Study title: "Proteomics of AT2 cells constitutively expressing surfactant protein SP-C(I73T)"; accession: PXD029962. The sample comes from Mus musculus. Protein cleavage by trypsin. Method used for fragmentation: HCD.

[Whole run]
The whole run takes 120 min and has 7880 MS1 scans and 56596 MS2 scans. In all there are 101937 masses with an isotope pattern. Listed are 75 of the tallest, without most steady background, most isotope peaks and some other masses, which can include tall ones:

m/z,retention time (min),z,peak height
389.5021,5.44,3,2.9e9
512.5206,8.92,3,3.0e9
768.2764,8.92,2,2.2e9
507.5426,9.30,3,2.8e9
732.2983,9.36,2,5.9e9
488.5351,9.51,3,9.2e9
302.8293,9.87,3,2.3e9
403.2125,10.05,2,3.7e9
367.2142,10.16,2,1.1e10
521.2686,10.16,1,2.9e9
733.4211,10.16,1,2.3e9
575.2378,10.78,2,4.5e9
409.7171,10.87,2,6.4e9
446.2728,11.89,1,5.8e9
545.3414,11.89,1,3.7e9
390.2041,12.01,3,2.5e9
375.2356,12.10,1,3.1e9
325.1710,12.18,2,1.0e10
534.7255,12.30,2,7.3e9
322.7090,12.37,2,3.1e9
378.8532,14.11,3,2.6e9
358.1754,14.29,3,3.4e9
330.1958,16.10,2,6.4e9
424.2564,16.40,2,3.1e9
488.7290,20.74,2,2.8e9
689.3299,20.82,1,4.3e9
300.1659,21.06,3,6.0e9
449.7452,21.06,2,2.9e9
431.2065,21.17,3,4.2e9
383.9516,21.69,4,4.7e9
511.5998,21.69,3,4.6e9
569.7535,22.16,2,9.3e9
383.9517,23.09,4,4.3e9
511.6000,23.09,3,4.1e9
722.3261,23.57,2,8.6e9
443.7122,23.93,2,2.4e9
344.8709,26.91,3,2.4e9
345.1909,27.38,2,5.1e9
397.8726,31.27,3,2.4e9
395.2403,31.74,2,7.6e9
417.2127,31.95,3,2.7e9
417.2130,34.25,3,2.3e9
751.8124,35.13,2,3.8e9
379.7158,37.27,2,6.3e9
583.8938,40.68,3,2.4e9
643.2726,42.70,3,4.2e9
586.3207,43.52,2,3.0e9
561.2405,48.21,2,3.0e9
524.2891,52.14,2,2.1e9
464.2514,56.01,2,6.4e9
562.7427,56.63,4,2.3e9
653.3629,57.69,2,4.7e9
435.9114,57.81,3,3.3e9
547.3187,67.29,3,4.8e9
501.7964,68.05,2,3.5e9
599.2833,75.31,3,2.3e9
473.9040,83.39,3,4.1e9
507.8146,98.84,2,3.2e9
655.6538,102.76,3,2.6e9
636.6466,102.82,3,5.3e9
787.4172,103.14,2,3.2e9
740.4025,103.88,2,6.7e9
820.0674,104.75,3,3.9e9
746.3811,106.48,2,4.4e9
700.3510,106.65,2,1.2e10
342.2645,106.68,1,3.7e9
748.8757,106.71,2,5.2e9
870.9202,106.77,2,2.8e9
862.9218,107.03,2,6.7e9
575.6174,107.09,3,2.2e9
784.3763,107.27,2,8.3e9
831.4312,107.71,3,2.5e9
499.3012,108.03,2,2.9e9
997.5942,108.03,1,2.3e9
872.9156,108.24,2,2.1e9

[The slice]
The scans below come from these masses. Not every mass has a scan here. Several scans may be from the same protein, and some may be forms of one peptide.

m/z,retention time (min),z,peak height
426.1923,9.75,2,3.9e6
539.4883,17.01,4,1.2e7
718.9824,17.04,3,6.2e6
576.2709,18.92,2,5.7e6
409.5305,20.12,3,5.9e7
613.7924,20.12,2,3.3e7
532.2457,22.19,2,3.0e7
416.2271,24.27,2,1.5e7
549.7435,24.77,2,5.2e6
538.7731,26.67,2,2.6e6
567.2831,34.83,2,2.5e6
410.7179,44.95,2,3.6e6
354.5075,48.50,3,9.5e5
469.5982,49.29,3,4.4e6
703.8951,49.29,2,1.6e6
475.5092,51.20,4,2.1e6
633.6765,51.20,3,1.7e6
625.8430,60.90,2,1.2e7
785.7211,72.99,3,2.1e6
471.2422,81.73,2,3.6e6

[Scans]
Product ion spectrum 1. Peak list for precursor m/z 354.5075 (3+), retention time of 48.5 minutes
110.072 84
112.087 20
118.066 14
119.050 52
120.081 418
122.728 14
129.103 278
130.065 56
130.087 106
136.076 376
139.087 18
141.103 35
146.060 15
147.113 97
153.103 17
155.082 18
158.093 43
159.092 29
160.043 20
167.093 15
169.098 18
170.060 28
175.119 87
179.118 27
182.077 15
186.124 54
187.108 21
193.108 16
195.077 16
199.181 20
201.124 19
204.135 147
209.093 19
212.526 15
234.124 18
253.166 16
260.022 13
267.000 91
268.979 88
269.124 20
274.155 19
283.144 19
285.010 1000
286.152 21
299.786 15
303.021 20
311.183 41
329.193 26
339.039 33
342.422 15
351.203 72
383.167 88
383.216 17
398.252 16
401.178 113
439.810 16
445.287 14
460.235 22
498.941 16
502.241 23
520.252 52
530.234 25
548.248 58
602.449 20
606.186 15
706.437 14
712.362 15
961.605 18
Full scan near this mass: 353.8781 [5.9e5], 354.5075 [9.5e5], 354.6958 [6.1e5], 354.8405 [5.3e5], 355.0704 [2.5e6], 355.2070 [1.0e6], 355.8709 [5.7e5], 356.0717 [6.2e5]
Match: ERDFYFGK - 0.95
From: Microtubule-associated protein RP/EB family member 1 (Mapre1, Q61166) (or a close relative)
Ion assignments:
y1 147.11
y2 204.14
y3 351.20
b2 286.15
b3 401.18
b4 548.25
y1-H2O 129.10
y1-NH3 130.09
y2-H2O 186.12
y2-NH3 187.11
b2-NH3 269.12
b3-H2O 383.17
b4-H2O 530.23
a4 520.25
imm R-NH3 112.09
imm F 120.08
imm Y 136.08

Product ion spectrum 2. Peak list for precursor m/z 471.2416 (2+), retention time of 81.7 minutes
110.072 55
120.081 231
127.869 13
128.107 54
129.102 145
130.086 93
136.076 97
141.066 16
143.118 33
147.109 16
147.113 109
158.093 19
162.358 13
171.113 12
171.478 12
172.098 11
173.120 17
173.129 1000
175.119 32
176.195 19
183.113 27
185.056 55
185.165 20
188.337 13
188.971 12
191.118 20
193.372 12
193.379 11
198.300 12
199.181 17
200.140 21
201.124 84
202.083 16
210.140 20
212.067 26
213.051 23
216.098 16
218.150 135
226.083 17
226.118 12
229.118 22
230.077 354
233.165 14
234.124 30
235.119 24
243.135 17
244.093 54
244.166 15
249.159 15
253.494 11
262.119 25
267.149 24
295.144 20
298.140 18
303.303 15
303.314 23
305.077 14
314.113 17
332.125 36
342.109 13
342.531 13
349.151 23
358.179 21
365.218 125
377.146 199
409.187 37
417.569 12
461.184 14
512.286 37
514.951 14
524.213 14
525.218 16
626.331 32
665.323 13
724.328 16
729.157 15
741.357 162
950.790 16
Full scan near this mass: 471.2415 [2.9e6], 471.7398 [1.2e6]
Match: SLDNFFAK - 0.99
From: Protein CDV3 (Cdv3, Q4VAA2)
Ion assignments:
y1 147.11
y2 218.15
y3 365.22
y4 512.29
y5 626.33
y6 741.36
b2 201.12
b6 724.33
y1-H2O 129.10
y1-NH3 130.09
y2-H2O 200.14
b2-H2O 183.11
b3-H2O 298.14
a2 173.13
internal DN-CO 202.08
internal LD 229.12
internal DN 230.08
internal NF-CO 234.12
internal NF 262.12
internal FF-CO 267.15
internal FF 295.14
internal DNF 377.15
internal NFF 409.19
internal DNFF 524.21
imm F 120.08

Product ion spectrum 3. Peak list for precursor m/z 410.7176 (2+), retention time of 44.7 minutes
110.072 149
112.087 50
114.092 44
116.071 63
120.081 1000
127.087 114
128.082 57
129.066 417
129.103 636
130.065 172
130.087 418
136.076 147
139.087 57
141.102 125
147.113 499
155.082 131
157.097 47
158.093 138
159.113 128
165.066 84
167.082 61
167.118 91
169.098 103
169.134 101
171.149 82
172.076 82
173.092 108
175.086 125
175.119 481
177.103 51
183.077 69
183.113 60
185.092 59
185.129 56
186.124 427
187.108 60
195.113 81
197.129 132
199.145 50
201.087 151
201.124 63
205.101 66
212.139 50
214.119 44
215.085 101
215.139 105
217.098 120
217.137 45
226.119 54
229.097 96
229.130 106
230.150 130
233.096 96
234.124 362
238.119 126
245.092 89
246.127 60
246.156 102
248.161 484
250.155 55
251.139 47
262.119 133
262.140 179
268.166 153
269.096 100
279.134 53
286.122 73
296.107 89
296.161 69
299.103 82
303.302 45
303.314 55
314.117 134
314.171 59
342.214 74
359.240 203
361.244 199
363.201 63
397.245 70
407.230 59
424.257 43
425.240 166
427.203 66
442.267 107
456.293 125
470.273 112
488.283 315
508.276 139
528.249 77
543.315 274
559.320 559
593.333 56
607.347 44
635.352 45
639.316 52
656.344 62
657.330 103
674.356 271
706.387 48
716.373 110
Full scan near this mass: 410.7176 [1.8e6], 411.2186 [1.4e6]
Match: NFAELAR - 0.90
From: Peptidyl-prolyl cis-trans isomerase-like 1 (Ppil1, Q9D0W5)
Ion assignments:
y1 175.12
y2 246.16
y3 359.24
y4 488.28
y5 559.32
y6 706.39
b2 262.12
y1-NH3 158.09
y2-NH3 229.13
y3-NH3 342.21
y4-H2O 470.27
b2-NH3 245.09
a2 234.12
internal AEL-H2O 296.16
internal AEL 314.17
imm R-NH3 112.09
imm F 120.08

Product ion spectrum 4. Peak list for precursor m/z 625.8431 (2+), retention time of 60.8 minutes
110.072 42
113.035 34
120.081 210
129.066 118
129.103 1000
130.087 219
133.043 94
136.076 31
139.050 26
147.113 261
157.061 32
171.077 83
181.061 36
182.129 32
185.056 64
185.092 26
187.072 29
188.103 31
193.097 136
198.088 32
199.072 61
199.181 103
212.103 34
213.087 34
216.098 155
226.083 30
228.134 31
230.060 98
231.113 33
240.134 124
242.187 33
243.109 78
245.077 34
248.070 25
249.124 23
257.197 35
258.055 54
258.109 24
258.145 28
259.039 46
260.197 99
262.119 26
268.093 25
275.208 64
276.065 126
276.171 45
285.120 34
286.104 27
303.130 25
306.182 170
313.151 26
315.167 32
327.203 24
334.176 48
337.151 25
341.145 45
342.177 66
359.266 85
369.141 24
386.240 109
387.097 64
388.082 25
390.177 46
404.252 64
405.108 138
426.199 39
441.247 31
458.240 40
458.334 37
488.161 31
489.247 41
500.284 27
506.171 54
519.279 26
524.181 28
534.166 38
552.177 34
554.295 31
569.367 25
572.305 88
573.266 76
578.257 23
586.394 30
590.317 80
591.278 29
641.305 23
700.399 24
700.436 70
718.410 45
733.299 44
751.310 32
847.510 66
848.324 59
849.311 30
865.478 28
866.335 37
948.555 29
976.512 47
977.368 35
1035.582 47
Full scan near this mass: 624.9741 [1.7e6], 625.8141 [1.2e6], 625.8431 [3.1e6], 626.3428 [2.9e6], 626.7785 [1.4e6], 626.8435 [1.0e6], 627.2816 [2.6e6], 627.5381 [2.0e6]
Match: TNSTFNQVVLK - 0.99
From: Large ribosomal subunit protein eL18 (Rpl18, P35980)
Ion assignments:
y1 147.11
y2 260.20
y3 359.27
y4 458.33
y5 586.39
y6 700.44
y7 847.51
y8 948.56
y9 1035.58
b2 216.10
b3 303.13
y1-H2O 129.10
y1-NH3 130.09
y2-H2O 242.19
y5-NH3 569.37
b2-H2O 198.09
b2-NH3 199.07
b3-H2O 285.12
b3-NH3 286.10
a2 188.10
internal QVV 327.20
internal NQV 342.18
internal FNQ 390.18
internal NQVV 441.25
internal FNQV 489.25
imm F 120.08

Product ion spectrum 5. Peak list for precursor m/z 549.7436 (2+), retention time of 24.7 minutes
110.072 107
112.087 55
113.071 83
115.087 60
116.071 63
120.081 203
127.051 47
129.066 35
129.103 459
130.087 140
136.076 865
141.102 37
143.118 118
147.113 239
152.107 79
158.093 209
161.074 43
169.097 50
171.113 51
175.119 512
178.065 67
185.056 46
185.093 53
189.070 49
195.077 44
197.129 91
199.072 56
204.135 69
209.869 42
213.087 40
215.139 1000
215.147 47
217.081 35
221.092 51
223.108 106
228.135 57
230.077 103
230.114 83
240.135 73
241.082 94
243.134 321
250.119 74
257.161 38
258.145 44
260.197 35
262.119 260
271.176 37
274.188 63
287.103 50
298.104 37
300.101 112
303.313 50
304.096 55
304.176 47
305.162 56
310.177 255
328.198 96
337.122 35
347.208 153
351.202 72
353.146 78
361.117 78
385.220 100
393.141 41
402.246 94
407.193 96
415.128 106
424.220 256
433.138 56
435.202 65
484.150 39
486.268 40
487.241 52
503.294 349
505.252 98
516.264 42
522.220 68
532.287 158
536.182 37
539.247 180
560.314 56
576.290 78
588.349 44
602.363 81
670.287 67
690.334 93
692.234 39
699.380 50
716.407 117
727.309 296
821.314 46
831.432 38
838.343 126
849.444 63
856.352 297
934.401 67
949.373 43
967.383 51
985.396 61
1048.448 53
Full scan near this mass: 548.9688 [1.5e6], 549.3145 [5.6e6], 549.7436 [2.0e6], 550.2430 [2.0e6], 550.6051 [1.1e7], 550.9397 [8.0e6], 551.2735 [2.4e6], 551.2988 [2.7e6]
Match: LEEGMDNYK - 0.99
From: Glutathione S-transferase omega-1 (Gsto1, O09131)
Ion assignments:
y1 147.11
y2 310.18
y3 424.22
y4 539.25
y5 670.29
y6 727.31
y7 856.35
y8 985.40
b2 243.13
y1-H2O 129.10
y1-NH3 130.09
y3-NH3 407.19
y4-NH3 522.22
y7-H2O 838.34
y8-H2O 967.38
a2 215.14
internal GMD 304.10
internal MDN 361.12
internal DNY 393.14
internal EGMD 433.14
imm Y 136.08
Another precursor seems to contribute: RFNSANEDNVTQVR [z=3] - y1 175.12, y2 274.19, b2 304.18, y3 402.25, y4 503.29, b4 505.25, b5 576.29, y5 602.36, b6 690.33, y6 716.41, y7 831.43, b8 934.40, b9 1048.45

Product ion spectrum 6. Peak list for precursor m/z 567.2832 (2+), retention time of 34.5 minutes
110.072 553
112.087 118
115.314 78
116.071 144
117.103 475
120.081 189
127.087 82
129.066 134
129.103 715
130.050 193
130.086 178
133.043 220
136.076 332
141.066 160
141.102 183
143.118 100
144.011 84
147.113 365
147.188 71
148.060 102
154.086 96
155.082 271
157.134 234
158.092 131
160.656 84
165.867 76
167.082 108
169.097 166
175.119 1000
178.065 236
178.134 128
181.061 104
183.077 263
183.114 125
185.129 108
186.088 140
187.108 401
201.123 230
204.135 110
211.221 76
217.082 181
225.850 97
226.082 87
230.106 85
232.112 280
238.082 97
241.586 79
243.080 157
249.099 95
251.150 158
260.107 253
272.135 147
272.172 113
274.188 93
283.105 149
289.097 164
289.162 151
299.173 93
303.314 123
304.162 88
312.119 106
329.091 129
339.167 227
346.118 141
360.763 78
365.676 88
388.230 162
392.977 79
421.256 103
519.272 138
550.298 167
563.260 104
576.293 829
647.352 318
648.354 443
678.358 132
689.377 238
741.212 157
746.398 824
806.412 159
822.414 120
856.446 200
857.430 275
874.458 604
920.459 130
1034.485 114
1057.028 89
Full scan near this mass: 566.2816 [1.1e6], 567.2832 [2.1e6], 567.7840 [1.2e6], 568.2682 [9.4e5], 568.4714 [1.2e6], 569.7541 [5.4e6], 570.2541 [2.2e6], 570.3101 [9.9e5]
Match: VC(cam)QGIGMVNR - 0.99
From: Peptidyl-prolyl cis-trans isomerase-like 1 (Ppil1, Q9D0W5)
Ion assignments:
y1 175.12
y2 289.16
y3 388.23
y4 519.27
y5 576.29
y6 689.38
y7 746.40
y8 874.46
y9 1034.49
b2 260.11
y1-NH3 158.09
y2-NH3 272.14
y8-NH3 857.43
a2 232.11
internal QGI 299.17
internal C(cam)QG 346.12
imm R-NH3 112.09
imm C(cam) 133.04

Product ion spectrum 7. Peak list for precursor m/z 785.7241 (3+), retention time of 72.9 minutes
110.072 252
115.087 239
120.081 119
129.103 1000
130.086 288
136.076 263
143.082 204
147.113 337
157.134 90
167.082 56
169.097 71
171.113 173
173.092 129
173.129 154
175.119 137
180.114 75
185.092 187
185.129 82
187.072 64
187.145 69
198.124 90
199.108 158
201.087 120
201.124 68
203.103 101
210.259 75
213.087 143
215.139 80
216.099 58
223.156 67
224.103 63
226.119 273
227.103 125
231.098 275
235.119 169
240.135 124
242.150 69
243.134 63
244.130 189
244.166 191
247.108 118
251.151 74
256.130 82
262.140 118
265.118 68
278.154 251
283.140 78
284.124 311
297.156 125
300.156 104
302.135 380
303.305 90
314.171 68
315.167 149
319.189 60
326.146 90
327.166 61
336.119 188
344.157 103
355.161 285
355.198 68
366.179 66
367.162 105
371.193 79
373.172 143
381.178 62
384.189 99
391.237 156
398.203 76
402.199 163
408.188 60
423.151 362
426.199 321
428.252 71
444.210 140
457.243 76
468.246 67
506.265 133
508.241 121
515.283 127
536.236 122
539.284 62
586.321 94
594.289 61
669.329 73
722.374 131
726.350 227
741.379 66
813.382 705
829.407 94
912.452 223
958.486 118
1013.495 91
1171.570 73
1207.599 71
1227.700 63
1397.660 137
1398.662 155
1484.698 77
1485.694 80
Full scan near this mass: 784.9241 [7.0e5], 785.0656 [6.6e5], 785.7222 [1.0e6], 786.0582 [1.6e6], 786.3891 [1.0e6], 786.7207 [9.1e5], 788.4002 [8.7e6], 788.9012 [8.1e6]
Match: AATEALGEKSPEGTTVSGYDIMK - 0.99
From: Myosin phosphatase Rho-interacting protein (Mprip, P97434)
Ion assignments:
y1 147.11
y2 278.15
y3 391.24
y4 506.27
y5 669.33
y6 726.35
y7 813.38
y8 912.45
y9 1013.50
y11 1171.57
y13 1397.66
y14 1484.70
b2 143.08
b3 244.13
b4 373.17
b5 444.21
b10 958.49
y1-H2O 129.10
y1-NH3 130.09
b3-H2O 226.12
b4-H2O 355.16
b5-H2O 426.20
b6-H2O 539.28
a2 115.09
internal ALG 242.15
internal PEG 284.12
internal GEK-H2O 297.16
internal LGE 300.16
internal ATE 302.14
internal EAL 314.17
internal GEK 315.17
internal GYD 336.12
internal EALG 371.19
internal GEKS 402.20
internal SGYD 423.15
internal LGEK 428.25
imm Y 136.08
y13+i 1398.66
y14+i 1485.69

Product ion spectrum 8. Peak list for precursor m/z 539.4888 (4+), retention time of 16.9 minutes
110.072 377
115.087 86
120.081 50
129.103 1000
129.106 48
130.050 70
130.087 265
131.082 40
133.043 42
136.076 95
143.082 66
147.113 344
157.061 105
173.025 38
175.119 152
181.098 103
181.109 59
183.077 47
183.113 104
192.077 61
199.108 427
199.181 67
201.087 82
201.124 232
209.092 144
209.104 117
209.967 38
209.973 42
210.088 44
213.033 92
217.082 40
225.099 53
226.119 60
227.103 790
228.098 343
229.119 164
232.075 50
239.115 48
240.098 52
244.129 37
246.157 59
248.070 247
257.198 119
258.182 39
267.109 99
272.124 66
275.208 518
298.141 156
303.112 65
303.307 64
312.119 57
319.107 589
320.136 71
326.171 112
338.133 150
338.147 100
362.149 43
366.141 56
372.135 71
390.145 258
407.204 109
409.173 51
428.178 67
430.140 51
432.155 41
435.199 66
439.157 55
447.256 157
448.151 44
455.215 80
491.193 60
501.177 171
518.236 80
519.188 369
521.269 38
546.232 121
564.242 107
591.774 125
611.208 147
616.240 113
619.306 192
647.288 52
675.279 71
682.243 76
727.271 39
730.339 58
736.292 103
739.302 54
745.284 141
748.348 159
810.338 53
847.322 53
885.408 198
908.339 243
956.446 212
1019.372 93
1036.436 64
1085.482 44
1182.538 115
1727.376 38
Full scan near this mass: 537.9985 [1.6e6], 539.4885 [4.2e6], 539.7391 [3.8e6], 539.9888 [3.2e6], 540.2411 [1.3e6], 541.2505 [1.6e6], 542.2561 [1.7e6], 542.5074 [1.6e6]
Match: SC(cam)AAEPEVEPEAHEGDGDKK - 0.99
From: Hepatoma-derived growth factor (Hdgf, P51859)
Ion assignments:
y1 147.11
y2 275.21
y4 447.26
y6 619.31
y7 748.35
y8 885.41
y9 956.45
y10 1085.48
y11 1182.54
y11^2 591.77
b2 248.07
b3 319.11
b4 390.15
b5 519.19
b6 616.24
b7 745.28
y1-H2O 129.10
y1-NH3 130.09
y2-H2O 257.20
y2-NH3 258.18
y7-H2O 730.34
y12-H2O^2 647.29
b4-H2O 372.14
b5-H2O 501.18
b7-H2O 727.27
a4 362.15
a5 491.19
internal AAE 272.12
internal AEP 298.14
internal C(cam)AA 303.11
internal EAH-H2O 320.14
internal PEV 326.17
internal EAH 338.15
internal C(cam)AAE 432.16
internal PEAH 435.20
internal HEGD 439.16
internal EPEV 455.22
internal PEAHE 564.24
imm H 110.07
imm C(cam) 133.04

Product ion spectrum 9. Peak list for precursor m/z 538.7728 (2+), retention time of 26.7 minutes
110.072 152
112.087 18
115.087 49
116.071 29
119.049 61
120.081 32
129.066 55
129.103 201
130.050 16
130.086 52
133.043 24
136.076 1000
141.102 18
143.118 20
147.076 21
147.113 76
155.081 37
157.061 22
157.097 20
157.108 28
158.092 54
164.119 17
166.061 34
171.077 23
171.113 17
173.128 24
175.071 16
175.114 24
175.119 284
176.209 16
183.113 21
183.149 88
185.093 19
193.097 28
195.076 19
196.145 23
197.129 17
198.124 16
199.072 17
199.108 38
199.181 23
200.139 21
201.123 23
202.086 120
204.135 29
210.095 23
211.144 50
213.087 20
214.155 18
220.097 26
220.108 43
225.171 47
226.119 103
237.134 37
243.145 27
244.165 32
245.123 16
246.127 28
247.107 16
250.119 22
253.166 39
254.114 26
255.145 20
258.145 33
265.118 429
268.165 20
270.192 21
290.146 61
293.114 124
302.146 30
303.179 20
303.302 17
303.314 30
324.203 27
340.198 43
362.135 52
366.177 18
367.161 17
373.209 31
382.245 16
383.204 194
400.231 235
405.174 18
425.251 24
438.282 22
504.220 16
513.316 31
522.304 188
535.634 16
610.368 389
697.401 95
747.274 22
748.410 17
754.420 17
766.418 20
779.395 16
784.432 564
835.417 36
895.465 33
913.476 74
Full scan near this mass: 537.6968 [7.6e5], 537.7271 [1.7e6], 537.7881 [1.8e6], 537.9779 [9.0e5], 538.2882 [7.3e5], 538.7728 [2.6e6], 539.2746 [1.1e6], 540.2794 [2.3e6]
Match: YESSPLPQR - 0.99
From: Transmembrane protein 126A (Tmem126a, Q9D8Y1)
Ion assignments:
y1 175.12
y2 303.18
y3 400.23
y4 513.32
y5 610.37
y6 697.40
y7 784.43
y8 913.48
b2 293.11
y1-H2O 157.11
y1-NH3 158.09
y3-NH3 383.20
y6-H2O^2 340.20
y7-H2O 766.42
y8-H2O 895.47
b3-H2O 362.14
a2 265.12
internal SS-CO 147.08
internal SS-H2O 157.06
internal SP-CO 157.10
internal SS 175.07
internal PL-CO 183.15
internal SP 185.09
internal PQ-CO 198.12
internal PL 211.14
internal PQ 226.12
imm R-NH3 112.09
imm Y 136.08

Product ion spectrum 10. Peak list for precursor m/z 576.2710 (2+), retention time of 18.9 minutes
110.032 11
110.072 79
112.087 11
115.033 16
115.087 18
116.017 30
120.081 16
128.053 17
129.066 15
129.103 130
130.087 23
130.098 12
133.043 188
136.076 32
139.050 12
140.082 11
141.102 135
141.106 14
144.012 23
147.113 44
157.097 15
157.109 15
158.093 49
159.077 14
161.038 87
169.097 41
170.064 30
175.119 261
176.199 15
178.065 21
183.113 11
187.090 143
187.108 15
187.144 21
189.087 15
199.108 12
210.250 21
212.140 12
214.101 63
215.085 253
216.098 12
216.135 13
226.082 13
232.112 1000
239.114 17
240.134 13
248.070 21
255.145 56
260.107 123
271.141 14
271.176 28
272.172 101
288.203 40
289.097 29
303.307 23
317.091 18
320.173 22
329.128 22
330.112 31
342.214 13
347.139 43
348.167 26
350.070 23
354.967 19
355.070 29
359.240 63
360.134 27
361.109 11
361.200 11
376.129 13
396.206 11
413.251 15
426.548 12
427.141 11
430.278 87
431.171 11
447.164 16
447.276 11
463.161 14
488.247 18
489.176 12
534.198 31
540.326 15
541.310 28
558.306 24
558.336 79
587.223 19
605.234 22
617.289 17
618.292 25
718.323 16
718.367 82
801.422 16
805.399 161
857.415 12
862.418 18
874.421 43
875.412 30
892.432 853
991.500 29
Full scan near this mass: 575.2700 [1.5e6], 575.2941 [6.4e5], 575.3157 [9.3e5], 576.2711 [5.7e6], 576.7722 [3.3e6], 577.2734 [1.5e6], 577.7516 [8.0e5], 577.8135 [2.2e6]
Match: C(cam)VSSC(cam)QAALR - 0.99
From: Bifunctional polynucleotide phosphatase/kinase (Pnkp, Q9JLV6)
Ion assignments:
y1 175.12
y2 288.20
y3 359.24
y4 430.28
y5 558.34
y6 718.37
y7 805.40
y8 892.43
y9 991.50
b2 260.11
b3 347.14
y1-H2O 157.11
y1-NH3 158.09
y2-NH3 271.18
y3-NH3 342.21
y4-NH3 413.25
y5-NH3 541.31
y8-H2O 874.42
y8-NH3 875.41
b3-H2O 329.13
a1 133.04
a2 232.11
internal VS-H2O 169.10
internal VS 187.11
internal SC(cam) 248.07
internal QAA 271.14
internal C(cam)Q 289.10
internal C(cam)QA 360.13
internal SC(cam)Q 376.13
internal C(cam)QAA 431.17
internal SC(cam)QA 447.16
internal SSC(cam)Q 463.16
imm R-NH3 112.09

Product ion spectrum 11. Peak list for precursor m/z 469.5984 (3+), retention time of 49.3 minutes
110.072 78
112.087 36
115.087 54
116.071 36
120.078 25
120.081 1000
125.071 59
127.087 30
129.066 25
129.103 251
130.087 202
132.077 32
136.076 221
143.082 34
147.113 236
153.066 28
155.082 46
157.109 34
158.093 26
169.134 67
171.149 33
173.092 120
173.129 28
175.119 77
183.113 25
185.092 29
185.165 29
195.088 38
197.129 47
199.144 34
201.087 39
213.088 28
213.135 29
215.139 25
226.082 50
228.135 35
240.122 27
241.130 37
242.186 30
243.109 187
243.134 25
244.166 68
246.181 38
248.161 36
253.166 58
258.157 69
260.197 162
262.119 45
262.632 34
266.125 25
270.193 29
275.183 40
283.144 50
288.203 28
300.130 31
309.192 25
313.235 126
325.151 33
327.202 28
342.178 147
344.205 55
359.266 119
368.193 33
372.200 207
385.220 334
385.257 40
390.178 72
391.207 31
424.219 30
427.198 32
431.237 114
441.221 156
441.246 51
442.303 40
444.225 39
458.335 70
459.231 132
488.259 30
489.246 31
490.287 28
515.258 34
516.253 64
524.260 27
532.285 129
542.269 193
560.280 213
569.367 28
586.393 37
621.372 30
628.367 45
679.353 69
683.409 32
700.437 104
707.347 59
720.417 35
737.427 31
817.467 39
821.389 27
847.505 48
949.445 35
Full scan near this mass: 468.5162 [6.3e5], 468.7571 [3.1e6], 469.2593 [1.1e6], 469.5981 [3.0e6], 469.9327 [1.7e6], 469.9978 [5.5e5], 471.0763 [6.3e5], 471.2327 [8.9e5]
Relative to scan 4, the neutral mass is about 156.10 Da heavier. The peaks in common include scan 4's y1, y2, y3, y4, y5, y6 and y7. Moved by the same mass: scan 4's b2 to 372.20 (b3 here), b3 to 459.23 (b4 here).
Match: RTNSTFNQVVLK - 0.99
From: Large ribosomal subunit protein eL18 (Rpl18, P35980)
Ion assignments:
y1 147.11
y2 260.20
y3 359.27
y4 458.34
y5 586.39
y6 700.44
y7 847.51
b2 258.16
b3 372.20
b4 459.23
b5 560.28
b6 707.35
b7 821.39
b8 949.45
y1-H2O 129.10
y1-NH3 130.09
y2-H2O 242.19
y5-NH3 569.37
y6-NH3 683.41
b2-NH3 241.13
b4-H2O 441.22
b5-H2O 542.27
b9-NH3^2 516.25
a3 344.21
a4 431.24
a5 532.29
a6 679.35
internal VV-CO 171.15
internal VV 199.14
internal QV 228.14
internal NQ 243.11
internal FN 262.12
internal QVV 327.20
internal NQV 342.18
internal FNQ 390.18
internal NQVV 441.25
internal FNQV 489.25
imm R-NH3 112.09
imm F 120.08

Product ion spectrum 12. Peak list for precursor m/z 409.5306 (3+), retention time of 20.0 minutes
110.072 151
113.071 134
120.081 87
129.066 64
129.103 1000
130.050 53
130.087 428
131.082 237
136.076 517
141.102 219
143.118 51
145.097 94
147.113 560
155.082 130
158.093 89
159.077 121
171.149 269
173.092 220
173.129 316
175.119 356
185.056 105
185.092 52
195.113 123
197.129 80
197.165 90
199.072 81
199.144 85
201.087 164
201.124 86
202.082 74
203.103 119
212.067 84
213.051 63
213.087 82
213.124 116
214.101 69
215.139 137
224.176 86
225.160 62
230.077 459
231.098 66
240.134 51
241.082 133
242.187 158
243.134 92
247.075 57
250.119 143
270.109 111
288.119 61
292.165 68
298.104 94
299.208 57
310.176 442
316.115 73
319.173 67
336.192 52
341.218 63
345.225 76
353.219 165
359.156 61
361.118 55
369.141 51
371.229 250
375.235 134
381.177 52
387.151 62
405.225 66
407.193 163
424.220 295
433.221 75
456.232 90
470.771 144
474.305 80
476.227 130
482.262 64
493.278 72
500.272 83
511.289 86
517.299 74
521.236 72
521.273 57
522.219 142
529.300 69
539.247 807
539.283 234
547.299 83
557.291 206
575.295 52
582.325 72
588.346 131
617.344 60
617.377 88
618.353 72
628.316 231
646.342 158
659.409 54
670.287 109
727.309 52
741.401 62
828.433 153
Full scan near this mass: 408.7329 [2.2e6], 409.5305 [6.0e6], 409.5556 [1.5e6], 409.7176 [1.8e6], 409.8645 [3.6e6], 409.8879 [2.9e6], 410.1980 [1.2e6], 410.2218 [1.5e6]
Against scan 5, this peptide measures about 128.10 Da heavier. Recurring here: scan 5's y1, y2, y3, y4, y5 and y6. Moved by the same mass: scan 5's b2 to 371.23 (b3 here).
Match: KLEEGMDNYK - 0.99
From: Glutathione S-transferase omega-1 (Gsto1, O09131)
Ion assignments:
y1 147.11
y2 310.18
y3 424.22
y4 539.25
y5 670.29
y6 727.31
b2 242.19
b3 371.23
b4 500.27
b5 557.29
y1-H2O 129.10
y1-NH3 130.09
y2-H2O 292.17
y3-NH3 407.19
y4-H2O 521.24
y4-NH3 522.22
b2-H2O 224.18
b2-NH3 225.16
b3-H2O 353.22
b4-H2O 482.26
b5-H2O 539.28
a5 529.30
internal EEG-H2O 298.10
internal EEG 316.12
internal MDN 361.12
imm Y 136.08

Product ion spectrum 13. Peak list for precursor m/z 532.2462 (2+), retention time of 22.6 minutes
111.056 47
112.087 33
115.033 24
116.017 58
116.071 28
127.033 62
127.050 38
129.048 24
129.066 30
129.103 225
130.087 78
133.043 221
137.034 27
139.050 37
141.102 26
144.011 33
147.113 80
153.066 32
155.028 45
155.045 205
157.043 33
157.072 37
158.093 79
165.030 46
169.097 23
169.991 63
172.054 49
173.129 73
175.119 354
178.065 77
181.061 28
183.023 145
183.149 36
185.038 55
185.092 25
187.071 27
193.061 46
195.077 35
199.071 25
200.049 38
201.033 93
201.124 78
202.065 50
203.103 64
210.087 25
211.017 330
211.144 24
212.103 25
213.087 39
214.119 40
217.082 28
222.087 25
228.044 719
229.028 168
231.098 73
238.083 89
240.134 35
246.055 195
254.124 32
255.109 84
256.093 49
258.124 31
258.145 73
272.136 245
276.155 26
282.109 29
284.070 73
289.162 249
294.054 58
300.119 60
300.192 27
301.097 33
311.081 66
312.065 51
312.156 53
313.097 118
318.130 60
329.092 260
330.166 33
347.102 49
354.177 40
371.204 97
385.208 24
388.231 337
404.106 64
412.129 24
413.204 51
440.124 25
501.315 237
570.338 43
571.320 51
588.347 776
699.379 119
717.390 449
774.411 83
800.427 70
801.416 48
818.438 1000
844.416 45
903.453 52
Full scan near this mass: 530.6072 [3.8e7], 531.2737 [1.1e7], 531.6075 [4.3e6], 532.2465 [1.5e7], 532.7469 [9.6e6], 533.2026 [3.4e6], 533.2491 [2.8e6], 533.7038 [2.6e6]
Match: unidentified

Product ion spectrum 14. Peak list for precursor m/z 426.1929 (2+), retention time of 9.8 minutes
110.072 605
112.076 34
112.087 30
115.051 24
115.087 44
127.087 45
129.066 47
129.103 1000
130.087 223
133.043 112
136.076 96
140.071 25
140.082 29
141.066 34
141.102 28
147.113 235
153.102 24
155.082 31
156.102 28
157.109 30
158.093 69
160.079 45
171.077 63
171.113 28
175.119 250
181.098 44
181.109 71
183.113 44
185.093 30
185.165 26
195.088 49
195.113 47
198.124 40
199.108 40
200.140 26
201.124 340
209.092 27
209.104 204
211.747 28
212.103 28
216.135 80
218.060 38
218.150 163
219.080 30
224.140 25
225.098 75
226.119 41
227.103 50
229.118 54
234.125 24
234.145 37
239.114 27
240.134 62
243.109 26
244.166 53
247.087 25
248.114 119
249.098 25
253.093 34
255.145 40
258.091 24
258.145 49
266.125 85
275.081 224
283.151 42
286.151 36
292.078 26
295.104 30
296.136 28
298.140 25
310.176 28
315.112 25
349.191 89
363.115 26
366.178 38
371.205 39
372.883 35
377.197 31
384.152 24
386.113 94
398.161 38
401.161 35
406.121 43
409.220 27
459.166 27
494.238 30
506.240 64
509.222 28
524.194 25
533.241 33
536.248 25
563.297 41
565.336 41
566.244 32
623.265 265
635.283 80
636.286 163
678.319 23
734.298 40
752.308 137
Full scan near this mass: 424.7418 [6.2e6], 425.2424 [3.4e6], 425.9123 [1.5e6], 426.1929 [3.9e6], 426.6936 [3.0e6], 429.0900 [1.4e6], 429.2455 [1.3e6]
Match: VEGGC(cam)MAK - 0.99
From: Tetraspanin-11 (Tspan11, Q9D1D1)
Ion assignments:
y1 147.11
y2 218.15
y3 349.19
y4 509.22
y5 566.24
y6 623.27
y7 752.31
b2 229.12
y1-H2O 129.10
y1-NH3 130.09
y2-H2O 200.14
y7-H2O 734.30
a2 201.12
a3 258.15
internal GGC(cam) 275.08
internal C(cam)MA 363.12
internal GGC(cam)M 406.12
imm C(cam) 133.04

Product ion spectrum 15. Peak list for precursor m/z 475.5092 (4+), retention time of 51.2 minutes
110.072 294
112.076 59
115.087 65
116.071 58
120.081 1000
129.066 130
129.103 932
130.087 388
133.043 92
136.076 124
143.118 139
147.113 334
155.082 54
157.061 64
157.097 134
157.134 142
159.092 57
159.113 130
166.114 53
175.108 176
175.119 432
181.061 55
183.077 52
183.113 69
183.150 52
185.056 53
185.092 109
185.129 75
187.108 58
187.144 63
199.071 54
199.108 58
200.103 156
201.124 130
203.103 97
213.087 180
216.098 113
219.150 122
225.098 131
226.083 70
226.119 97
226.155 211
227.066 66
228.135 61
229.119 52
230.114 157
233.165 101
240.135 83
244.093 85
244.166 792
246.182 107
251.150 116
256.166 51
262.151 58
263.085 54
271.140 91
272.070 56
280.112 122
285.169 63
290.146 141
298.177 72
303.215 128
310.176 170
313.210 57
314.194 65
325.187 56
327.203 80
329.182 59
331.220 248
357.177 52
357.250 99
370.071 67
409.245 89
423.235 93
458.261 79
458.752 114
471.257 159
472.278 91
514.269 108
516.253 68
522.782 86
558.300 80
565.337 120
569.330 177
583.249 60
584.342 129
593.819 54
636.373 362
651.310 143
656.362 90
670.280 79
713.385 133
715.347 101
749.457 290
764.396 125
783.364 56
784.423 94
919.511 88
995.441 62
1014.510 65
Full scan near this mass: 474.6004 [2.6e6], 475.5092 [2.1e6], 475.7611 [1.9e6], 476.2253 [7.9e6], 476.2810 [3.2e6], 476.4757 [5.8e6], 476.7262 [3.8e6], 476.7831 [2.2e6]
Match: KVQDLEAAQALAQSDRR - 0.90
From: Unconventional myosin-Vb (Myo5b, P21271)
Ion assignments:
y1 175.12
y2 331.22
y2^2 166.11
y7^2 423.24
y8^2 458.75
y9^2 522.78
y10^2 558.30
y11^2 593.82
b4 471.26
b5 584.34
b6 713.39
b7 784.42
y2-H2O 313.21
y2-NH3 314.19
y4-NH3 516.25
y6-NH3 715.35
y9-NH3^2 514.27
Another precursor seems to contribute: NEC(cam)FLSHKDDSPDLPK [z=4] - y1 147.11, b2 244.09, y2 244.17, y3 357.25, y4 472.28, y5 569.33, y6 656.36, y9 1014.51

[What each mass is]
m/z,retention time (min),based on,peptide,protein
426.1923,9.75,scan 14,VEGGC(cam)MAK,Tspan11
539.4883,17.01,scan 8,SC(cam)AAEPEVEPEAHEGDGDKK,Hdgf
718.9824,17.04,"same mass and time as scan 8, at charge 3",SC(cam)AAEPEVEPEAHEGDGDKK,Hdgf
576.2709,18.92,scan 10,C(cam)VSSC(cam)QAALR,Pnkp
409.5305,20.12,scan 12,KLEEGMDNYK,Gsto1
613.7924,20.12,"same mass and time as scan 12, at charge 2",KLEEGMDNYK,Gsto1
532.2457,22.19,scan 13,unknown,-
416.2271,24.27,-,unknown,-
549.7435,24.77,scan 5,LEEGMDNYK,Gsto1
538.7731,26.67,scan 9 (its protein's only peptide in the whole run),YESSPLPQR,Tmem126a (rests on one peptide)
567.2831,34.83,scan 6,VC(cam)QGIGMVNR,Ppil1
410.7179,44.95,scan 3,NFAELAR,Ppil1
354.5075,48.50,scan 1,ERDFYFGK,Mapre1 (or a close relative)
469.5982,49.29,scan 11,RTNSTFNQVVLK,Rpl18
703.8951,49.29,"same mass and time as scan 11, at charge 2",RTNSTFNQVVLK,Rpl18
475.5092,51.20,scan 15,KVQDLEAAQALAQSDRR,Myo5b
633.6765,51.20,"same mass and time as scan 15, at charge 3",KVQDLEAAQALAQSDRR,Myo5b
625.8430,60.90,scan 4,TNSTFNQVVLK,Rpl18
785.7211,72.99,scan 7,AATEALGEKSPEGTTVSGYDIMK,Mprip
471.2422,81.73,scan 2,SLDNFFAK,Cdv3

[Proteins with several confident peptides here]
- Scans 3 and 6: 2 peptides of Peptidyl-prolyl cis-trans isomerase-like 1 (Ppil1, Q9D0W5). These scans cover residues 38-44 and 132-141 of its 166 residues.
- Scans 4 and 11: 2 peptides of Large ribosomal subunit protein eL18 (Rpl18, P35980). These scans cover residues 38-49 of its 188 residues.
- Scans 5 and 12: 2 peptides of Glutathione S-transferase omega-1 (Gsto1, O09131). These scans cover residues 152-161 of its 240 residues.